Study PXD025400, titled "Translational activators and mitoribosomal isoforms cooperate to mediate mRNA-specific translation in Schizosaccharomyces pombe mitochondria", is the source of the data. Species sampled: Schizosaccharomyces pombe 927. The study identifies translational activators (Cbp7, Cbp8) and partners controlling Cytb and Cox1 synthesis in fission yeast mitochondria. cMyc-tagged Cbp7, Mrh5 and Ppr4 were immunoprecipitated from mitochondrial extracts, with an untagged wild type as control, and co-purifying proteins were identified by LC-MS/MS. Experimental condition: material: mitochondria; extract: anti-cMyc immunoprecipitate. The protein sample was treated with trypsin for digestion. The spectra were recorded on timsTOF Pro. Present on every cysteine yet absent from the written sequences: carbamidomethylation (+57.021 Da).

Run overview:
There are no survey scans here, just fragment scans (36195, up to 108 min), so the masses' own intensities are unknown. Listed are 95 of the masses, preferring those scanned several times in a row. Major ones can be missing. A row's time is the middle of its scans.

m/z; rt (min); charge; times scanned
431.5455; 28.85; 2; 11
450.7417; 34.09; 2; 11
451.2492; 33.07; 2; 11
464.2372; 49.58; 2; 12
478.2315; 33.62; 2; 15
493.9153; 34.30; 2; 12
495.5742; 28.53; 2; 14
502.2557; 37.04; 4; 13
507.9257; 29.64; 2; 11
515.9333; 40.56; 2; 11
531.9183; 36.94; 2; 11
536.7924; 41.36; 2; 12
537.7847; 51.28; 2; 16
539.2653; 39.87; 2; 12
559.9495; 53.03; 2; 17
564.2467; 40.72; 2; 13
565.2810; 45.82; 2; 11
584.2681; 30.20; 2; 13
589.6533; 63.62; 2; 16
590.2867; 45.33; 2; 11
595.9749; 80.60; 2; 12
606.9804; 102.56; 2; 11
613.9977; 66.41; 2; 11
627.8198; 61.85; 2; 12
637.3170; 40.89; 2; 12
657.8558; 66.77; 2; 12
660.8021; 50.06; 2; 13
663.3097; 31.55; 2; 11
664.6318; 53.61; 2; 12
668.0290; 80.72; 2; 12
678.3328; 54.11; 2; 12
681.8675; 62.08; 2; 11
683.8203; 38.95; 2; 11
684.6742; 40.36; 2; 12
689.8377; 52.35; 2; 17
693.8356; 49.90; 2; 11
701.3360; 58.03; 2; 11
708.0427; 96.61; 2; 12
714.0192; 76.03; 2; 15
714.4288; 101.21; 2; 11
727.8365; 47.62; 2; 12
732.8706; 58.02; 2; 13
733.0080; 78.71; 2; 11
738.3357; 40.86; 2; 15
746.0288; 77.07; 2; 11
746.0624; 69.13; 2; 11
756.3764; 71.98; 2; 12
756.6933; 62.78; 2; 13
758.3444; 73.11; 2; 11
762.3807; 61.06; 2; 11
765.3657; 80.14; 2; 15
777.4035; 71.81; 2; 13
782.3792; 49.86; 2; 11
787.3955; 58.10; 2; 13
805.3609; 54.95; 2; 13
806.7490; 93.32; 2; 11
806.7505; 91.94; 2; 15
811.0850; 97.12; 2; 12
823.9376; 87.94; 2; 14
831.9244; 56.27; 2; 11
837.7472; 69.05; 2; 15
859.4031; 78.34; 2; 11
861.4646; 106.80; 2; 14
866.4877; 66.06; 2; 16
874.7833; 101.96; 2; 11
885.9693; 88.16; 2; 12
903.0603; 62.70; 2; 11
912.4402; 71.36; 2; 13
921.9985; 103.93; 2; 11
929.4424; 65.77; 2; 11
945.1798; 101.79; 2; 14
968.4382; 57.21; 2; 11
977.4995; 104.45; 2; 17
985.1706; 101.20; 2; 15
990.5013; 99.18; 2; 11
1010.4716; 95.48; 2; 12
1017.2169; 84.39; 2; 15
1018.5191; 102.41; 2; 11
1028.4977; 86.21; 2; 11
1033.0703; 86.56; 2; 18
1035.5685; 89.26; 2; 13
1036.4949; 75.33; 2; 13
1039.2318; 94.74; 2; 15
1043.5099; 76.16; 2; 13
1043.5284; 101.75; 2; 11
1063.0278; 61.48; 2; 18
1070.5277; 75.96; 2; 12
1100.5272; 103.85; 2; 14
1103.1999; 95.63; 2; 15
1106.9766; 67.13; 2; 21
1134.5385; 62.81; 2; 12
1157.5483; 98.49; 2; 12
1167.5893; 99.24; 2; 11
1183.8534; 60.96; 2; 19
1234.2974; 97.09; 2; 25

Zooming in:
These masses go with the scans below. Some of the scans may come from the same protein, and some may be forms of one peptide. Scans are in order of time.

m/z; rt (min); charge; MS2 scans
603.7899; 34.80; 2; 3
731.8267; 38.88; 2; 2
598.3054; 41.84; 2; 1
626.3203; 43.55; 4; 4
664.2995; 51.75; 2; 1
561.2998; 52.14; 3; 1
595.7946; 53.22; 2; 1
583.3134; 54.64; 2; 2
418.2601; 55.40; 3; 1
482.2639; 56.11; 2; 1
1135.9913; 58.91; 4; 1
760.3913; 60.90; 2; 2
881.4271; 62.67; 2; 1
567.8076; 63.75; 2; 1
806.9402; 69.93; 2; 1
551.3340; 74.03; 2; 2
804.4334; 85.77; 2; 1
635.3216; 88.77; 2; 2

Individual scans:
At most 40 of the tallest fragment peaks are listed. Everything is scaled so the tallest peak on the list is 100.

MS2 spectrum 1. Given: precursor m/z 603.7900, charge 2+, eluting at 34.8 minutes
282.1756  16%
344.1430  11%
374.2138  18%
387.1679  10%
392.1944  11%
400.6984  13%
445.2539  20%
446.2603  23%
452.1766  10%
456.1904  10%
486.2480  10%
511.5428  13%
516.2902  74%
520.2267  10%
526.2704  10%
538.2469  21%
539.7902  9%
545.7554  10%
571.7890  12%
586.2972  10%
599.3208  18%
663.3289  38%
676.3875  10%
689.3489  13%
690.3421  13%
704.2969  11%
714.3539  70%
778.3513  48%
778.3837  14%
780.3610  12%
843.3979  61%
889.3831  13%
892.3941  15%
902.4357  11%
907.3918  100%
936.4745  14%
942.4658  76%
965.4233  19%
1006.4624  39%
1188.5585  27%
Putative peptide: VTVEDM(+15.99)AAQAR
Estimated confidence: very high
From: Nascent polypeptide-associated complex subunit alpha (egd2, P87147)
Ion assignments: 374.2138 -> y3, 445.2539 -> y4, 516.2902 -> y5, 663.3289 -> y6, 778.3513 -> y7, 907.3918 -> y8, 1006.4624 -> y9, 714.3539 -> y7-CH4SO, 843.3979 -> y8-CH4SO, 889.3831 -> y8-H2O, 942.4658 -> y9-CH4SO, 344.1430 -> int. VED

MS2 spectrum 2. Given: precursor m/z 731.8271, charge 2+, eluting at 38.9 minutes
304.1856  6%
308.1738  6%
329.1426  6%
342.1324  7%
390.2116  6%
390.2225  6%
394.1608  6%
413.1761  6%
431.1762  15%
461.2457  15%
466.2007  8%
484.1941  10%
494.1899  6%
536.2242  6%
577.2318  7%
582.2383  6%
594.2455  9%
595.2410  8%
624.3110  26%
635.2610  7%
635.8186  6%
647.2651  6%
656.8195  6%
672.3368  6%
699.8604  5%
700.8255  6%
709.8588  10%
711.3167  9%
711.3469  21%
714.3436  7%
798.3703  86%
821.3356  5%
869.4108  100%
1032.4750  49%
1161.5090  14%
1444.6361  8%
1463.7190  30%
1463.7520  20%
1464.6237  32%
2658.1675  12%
Putative peptide: AETEYASSYANTR
Estimated confidence: very high
From: Uncharacterized protein UNK4.17 (SPAC2E11.17, O14082)
Ion assignments: 390.2116 -> y3, 461.2457 -> y4, 624.3110 -> y5, 711.3469 -> y6, 798.3703 -> y7, 869.4108 -> y8, 1032.4750 -> y9, 1161.5090 -> y10, 431.1762 -> b4, 594.2455 -> b5, 647.2651 -> b6-H2O, 821.3356 -> b8-H2O, 394.1608 -> int. TEY

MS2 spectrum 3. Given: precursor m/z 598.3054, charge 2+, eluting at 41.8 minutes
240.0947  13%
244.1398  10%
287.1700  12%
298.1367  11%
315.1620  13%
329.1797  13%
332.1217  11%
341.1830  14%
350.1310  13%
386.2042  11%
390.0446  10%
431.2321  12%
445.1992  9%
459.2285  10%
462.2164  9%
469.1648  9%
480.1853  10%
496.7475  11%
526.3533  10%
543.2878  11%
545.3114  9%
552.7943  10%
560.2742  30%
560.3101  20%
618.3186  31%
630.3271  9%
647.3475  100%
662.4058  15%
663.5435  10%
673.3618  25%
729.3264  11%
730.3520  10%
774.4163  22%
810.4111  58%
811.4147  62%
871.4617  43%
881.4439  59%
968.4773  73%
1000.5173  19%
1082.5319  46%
Putative peptide: INSAYSNIASR
Estimated confidence: very high
From: Putative alpha,alpha-trehalose-phosphate synthase [UDP-forming] 106 kDa subunit (SPAC2E11.16c, O14081)
Ion assignments: 560.3101 -> y5, 647.3475 -> y6, 810.4111 -> y7, 881.4439 -> y8, 968.4773 -> y9, 1082.5319 -> y10, 315.1620 -> b3, 386.2042 -> b4, 244.1398 -> y2-H2O, 543.2878 -> y5-NH3, 630.3271 -> y6-NH3, 298.1367 -> b3-NH3, 287.1700 -> a3

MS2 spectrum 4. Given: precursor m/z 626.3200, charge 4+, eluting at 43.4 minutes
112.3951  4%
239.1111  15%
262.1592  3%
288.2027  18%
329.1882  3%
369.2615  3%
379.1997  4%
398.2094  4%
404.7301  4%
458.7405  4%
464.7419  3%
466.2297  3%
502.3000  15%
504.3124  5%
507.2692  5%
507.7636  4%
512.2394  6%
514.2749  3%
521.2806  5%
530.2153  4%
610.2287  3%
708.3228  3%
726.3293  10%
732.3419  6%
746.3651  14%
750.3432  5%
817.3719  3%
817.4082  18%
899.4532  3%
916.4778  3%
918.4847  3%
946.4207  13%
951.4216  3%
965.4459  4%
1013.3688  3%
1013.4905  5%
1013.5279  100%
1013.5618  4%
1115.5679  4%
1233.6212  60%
Putative peptide: ADDVRFIVPTGNFGDILAGYYAK
Estimated confidence: low
From: Threonine synthase (thrc, Q42598), if the peptide is right
Ion assignments: 817.4082 -> b7, 916.4778 -> b8, 458.7405 -> b8++, 1013.5279 -> b9, 507.2692 -> b9++, 899.4532 -> b8-NH3

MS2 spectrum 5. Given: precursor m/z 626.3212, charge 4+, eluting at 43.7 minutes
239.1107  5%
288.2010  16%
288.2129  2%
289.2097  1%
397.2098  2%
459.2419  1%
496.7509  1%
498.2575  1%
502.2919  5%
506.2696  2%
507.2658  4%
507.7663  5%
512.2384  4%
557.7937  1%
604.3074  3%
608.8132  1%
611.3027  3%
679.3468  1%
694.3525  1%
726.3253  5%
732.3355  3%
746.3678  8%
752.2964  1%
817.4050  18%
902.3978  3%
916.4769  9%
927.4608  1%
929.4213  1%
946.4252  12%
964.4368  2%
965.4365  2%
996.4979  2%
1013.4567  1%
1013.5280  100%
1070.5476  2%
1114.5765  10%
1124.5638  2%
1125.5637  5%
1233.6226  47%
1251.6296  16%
Putative peptide: ADDVRFIVPTGNFGDILAGYYAK
Estimated confidence: low
From: Threonine synthase (thrc, Q42598), if the peptide is right
Ion assignments: 1070.5476 -> y10, 817.4050 -> b7, 916.4769 -> b8, 1013.5280 -> b9, 507.2658 -> b9++, 1114.5765 -> b10, 557.7937 -> b10++, 498.2575 -> y9-H2O++, 996.4979 -> b9-NH3, 507.7663 -> b9++ 13C

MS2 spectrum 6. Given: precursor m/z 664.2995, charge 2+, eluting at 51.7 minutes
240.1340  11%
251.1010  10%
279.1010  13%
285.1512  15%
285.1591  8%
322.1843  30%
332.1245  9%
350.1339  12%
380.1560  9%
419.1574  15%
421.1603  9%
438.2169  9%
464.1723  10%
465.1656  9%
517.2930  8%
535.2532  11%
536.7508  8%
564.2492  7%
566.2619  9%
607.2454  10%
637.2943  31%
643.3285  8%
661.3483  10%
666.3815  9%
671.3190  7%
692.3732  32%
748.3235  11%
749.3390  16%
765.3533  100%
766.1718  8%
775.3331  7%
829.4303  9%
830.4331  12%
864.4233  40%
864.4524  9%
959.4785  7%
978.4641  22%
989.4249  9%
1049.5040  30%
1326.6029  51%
Putative peptide: YDANVQAEDFR
Estimated confidence: very high
From: Vacuolar import and degradation protein 27 (vid27, Q1MTR3)
Ion assignments: 322.1843 -> y2, 566.2619 -> y4, 637.2943 -> y5, 765.3533 -> y6, 864.4233 -> y7, 978.4641 -> y8, 1049.5040 -> y9, 279.1010 -> b2, 350.1339 -> b3, 464.1723 -> b4, 748.3235 -> y6-NH3, 332.1245 -> b3-H2O, 251.1010 -> a2

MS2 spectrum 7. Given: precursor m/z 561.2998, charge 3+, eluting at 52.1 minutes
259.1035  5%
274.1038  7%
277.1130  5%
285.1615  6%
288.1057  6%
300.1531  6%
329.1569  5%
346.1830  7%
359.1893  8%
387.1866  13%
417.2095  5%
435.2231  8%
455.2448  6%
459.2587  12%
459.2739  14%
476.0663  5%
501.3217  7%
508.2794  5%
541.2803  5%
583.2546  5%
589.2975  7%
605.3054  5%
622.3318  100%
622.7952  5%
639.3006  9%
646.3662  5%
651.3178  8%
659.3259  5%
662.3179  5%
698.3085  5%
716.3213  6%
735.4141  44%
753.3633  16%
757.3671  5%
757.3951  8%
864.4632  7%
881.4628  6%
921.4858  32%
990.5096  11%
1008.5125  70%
Putative peptide: unassigned

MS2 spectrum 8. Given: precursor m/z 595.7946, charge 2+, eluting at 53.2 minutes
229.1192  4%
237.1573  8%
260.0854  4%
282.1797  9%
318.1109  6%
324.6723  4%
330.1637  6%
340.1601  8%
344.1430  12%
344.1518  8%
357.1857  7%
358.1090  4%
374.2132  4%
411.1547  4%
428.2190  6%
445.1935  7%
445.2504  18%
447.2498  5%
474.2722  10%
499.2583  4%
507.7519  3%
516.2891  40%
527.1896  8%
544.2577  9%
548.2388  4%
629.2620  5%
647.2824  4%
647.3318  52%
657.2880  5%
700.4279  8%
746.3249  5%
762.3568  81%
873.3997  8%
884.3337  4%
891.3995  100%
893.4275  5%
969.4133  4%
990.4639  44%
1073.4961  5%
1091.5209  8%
Compared with scan 1, this peptide measures about 15.99 Da lighter. Shared peaks include that scan's y3, y4 and y5. Moved by the same mass: scan 1's y6 to 647.3318, y7 to 762.3568, y8 to 891.3995, y9 to 990.4639.
Putative peptide: VTVEDMAAQAR
Estimated confidence: very high
From: Nascent polypeptide-associated complex subunit alpha (egd2, P87147)
Ion assignments: 374.2132 -> y3, 445.2504 -> y4, 516.2891 -> y5, 647.3318 -> y6, 762.3568 -> y7, 891.3995 -> y8, 990.4639 -> y9, 1091.5209 -> y10, 544.2577 -> b5, 357.1857 -> y3-NH3, 428.2190 -> y4-NH3, 499.2583 -> y5-NH3, 873.3997 -> y8-H2O, 1073.4961 -> y10-H2O, 282.1797 -> b3-H2O, 657.2880 -> b6-H2O, 229.1192 -> int. VE, 318.1109 -> int. DMA, 330.1637 -> int. TVE, 344.1430 -> int. VED, 445.1935 -> int. TVED

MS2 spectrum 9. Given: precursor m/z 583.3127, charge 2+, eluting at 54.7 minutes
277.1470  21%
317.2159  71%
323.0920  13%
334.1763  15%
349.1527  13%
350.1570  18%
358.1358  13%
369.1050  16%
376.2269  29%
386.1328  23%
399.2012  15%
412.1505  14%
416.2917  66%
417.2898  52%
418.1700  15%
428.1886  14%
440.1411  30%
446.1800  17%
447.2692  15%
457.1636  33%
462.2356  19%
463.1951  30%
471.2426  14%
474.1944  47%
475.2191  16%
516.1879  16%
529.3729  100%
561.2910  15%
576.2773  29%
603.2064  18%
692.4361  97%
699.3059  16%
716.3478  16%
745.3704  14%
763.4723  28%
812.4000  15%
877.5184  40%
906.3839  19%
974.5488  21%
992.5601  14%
Putative peptide: SSNNAYIVLGK
Estimated confidence: very high
From: Nascent polypeptide-associated complex subunit alpha (egd2, P87147)
Ion assignments: 317.2159 -> y3, 416.2917 -> y4, 529.3729 -> y5, 692.4361 -> y6, 763.4723 -> y7, 877.5184 -> y8, 474.1944 -> b5, 386.1328 -> b4-NH3, 457.1636 -> b5-NH3, 349.1527 -> int. NAY, 376.2269 -> int. YIV, 462.2356 -> int. NAYI, 463.1951 -> int. NNAY

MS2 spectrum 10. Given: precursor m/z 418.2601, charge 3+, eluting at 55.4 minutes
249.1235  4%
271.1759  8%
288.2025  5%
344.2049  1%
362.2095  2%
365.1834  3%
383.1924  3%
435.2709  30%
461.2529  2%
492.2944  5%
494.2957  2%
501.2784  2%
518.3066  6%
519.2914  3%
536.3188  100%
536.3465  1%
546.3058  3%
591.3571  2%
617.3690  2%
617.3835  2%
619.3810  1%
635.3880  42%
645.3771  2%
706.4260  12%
Putative peptide: unknown

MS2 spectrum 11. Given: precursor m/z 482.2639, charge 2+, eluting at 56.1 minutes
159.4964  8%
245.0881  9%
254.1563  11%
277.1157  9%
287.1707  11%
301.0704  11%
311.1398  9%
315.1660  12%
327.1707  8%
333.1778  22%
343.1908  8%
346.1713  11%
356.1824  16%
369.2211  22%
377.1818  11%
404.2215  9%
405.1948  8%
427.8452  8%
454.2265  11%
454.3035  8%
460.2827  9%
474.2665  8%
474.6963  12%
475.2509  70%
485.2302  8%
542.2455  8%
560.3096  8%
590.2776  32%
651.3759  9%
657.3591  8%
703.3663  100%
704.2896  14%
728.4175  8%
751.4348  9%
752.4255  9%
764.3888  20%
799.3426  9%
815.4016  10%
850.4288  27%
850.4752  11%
Putative peptide: IFLDAAEGK
Estimated confidence: very high
From: Uncharacterized protein UNK4.17 (SPAC2E11.17, O14082)
Ion assignments: 333.1778 -> y3, 404.2215 -> y4, 475.2509 -> y5, 590.2776 -> y6, 703.3663 -> y7, 850.4288 -> y8, 560.3096 -> b5, 315.1660 -> y3-H2O

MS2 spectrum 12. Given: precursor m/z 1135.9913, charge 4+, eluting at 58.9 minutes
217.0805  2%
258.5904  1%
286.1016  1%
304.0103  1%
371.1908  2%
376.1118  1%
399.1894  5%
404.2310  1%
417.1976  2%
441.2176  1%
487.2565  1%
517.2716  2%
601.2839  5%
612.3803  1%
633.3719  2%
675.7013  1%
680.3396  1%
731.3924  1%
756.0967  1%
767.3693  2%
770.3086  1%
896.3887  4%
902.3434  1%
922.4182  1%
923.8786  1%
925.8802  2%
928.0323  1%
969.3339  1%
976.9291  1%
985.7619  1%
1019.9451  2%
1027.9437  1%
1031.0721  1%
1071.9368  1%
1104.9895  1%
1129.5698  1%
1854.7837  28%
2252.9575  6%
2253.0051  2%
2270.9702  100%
Putative peptide: no confident match

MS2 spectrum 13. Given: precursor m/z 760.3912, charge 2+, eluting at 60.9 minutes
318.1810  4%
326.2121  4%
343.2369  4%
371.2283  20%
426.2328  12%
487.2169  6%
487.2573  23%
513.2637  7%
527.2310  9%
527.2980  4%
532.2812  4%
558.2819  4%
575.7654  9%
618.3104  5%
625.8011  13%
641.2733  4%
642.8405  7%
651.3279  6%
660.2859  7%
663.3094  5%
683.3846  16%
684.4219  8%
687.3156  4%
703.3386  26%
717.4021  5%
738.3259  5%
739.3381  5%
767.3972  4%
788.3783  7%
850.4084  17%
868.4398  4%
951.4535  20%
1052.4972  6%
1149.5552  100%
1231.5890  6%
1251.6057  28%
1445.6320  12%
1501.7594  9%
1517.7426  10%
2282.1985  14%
Putative peptide: GLVTPTTFSEPSQR
Estimated confidence: very high
From: Large ribosomal subunit protein eL27B (rpl2702, O74538)
Ion assignments: 487.2573 -> y4, 703.3386 -> y6, 850.4084 -> y7, 951.4535 -> y8, 1052.4972 -> y9, 1149.5552 -> y10, 625.8011 -> y11++, 371.2283 -> b4

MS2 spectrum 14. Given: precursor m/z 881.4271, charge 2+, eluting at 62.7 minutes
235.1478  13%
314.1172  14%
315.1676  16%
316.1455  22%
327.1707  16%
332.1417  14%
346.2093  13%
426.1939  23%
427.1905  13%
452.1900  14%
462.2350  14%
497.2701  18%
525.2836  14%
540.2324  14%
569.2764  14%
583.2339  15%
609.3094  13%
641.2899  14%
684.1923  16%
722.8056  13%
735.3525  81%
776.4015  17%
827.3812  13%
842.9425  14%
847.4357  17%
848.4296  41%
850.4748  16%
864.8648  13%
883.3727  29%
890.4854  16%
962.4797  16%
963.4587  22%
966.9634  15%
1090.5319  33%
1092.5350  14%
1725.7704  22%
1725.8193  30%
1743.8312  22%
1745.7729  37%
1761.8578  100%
Putative peptide: LNESVEGANICLDTAR
Estimated confidence: high
From: Uncharacterized transcriptional regulatory protein PB24D3.01 (SPAPB24D3.01, Q9C0Z1)
Ion assignments: 462.2350 -> y4, 735.3525 -> y6, 848.4296 -> y7, 962.4797 -> y8, 1090.5319 -> y10, 427.1905 -> b4-NH3, 1761.8578 -> precursor

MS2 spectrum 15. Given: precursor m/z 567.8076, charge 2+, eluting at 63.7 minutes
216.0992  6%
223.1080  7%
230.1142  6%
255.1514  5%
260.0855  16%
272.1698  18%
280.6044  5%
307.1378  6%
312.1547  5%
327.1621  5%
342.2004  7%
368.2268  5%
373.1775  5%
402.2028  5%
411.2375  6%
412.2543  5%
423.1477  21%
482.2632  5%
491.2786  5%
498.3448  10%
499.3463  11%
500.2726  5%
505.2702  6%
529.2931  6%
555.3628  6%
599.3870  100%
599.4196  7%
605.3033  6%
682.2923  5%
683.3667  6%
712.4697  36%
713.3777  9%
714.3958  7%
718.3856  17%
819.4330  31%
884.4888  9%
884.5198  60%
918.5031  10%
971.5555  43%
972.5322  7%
Putative peptide: YSGDITIIPR
Estimated confidence: very high
From: Triacylglycerol lipase ptl3 (ptl3, Q9Y827)
Ion assignments: 272.1698 -> y2, 498.3448 -> y4, 599.3870 -> y5, 712.4697 -> y6, 884.5198 -> y8, 971.5555 -> y9, 423.1477 -> b4, 368.2268 -> y3-NH3, 223.1080 -> a2, 260.0855 -> int. SGD

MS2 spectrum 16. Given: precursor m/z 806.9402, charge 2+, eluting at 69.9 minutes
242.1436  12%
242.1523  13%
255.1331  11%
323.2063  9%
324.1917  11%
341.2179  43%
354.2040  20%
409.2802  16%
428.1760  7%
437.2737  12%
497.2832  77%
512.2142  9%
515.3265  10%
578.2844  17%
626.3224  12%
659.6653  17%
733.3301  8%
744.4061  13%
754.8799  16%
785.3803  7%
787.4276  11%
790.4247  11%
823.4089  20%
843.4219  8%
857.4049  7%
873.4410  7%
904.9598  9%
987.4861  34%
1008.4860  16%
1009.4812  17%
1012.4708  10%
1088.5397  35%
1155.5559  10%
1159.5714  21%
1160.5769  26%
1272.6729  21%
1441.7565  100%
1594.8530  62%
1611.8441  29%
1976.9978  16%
Putative peptide: QLVIATNENDILNR
Estimated confidence: very high
From: Threonine synthase (thrc, Q42598)
Ion assignments: 515.3265 -> y4, 744.4061 -> y6, 873.4410 -> y7, 987.4861 -> y8, 1088.5397 -> y9, 1159.5714 -> y10, 1272.6729 -> y11, 242.1523 -> b2, 341.2179 -> b3, 323.2063 -> b3-H2O, 324.1917 -> b3-NH3, 437.2737 -> b4-NH3, 1160.5769 -> y10 13C

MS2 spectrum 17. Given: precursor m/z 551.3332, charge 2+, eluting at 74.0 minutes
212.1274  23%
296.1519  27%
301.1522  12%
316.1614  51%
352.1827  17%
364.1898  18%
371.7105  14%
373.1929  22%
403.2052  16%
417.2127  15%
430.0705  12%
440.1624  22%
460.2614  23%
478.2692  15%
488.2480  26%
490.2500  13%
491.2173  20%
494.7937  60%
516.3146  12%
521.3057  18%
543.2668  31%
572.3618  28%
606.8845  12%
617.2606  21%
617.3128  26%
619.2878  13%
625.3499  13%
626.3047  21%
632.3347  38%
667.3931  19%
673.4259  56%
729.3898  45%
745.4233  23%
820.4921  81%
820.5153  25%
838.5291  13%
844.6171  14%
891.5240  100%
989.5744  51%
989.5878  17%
Putative peptide: IPAFTAQLIK
Estimated confidence: very high
From: Putative alpha,alpha-trehalose-phosphate synthase [UDP-forming] 106 kDa subunit (SPAC2E11.16c, O14081)
Ion assignments: 673.4259 -> y6, 820.4921 -> y7, 891.5240 -> y8, 494.7937 -> y9++, 729.3898 -> b7, 301.1522 -> int. TAQ, 417.2127 -> int. PAFT, 488.2480 -> int. PAFTA

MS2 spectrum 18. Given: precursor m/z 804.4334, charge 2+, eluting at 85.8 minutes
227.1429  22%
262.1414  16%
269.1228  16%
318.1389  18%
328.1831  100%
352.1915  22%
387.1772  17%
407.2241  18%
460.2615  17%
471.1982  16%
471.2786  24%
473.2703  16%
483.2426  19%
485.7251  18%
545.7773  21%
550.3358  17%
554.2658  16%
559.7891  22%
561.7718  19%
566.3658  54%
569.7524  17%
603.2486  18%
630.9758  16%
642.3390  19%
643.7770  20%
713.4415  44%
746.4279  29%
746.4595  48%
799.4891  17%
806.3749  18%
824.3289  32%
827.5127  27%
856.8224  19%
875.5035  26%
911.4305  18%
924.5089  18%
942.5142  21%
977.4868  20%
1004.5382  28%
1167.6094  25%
Putative peptide: IVDLYEEPVLYVR
Estimated confidence: very high
From: Uncharacterized protein UNK4.17 (SPAC2E11.17, O14082)
Ion assignments: 550.3358 -> y4, 746.4595 -> y6, 875.5035 -> y7, 1004.5382 -> y8, 1167.6094 -> y9, 328.1831 -> b3

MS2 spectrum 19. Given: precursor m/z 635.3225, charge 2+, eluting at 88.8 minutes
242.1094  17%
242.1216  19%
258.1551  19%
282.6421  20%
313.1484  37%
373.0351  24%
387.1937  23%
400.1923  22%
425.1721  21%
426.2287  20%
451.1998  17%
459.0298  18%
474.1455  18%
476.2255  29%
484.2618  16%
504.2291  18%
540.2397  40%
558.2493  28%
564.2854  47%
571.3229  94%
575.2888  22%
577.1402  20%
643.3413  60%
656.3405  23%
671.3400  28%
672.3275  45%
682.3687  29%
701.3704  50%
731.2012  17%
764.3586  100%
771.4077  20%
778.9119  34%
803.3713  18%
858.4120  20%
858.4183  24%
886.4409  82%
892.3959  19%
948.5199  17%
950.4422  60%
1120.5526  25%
Putative peptide: not identified

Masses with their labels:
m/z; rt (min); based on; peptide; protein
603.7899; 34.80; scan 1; VTVEDM(+15.99)AAQAR; egd2
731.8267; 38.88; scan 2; AETEYASSYANTR; SPAC2E11.17
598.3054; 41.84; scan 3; INSAYSNIASR; SPAC2E11.16c
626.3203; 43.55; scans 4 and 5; ADDVRFIVPTGNFGDILAGYYAK (uncertain); thrc, if the peptide is right
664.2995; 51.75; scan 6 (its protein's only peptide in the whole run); YDANVQAEDFR; vid27 (rests on one peptide)
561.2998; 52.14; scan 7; unlabelled; -
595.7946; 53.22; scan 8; VTVEDMAAQAR; egd2
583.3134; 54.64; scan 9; SSNNAYIVLGK; egd2
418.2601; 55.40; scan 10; unlabelled; -
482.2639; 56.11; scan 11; IFLDAAEGK; SPAC2E11.17
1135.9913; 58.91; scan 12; unlabelled; -
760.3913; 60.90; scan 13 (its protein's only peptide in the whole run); GLVTPTTFSEPSQR; rpl2702 (rests on one peptide)
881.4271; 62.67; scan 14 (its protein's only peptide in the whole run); LNESVEGANICLDTAR; SPAPB24D3.01 (rests on one peptide)
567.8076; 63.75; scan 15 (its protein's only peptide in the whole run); YSGDITIIPR; ptl3 (rests on one peptide)
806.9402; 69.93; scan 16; QLVIATNENDILNR; thrc
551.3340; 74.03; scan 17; IPAFTAQLIK; SPAC2E11.16c
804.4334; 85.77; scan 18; IVDLYEEPVLYVR; SPAC2E11.17
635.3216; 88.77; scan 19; unlabelled; -

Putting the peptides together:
- Scans 1, 8 and 9: 2 peptides of Nascent polypeptide-associated complex subunit alpha (egd2, P87147). These scans cover residues 65-86 of its 173 residues.
- Scans 2, 11 and 18: 3 peptides of Uncharacterized protein UNK4.17 (SPAC2E11.17, O14082). These scans cover residues 90-102, 335-347 and 371-379 of its 406 residues.
- Scans 3 and 17: 2 peptides of Putative alpha,alpha-trehalose-phosphate synthase [UDP-forming] 106 kDa subunit (SPAC2E11.16c, O14081). These scans cover residues 518-528 and 663-672 of its 944 residues.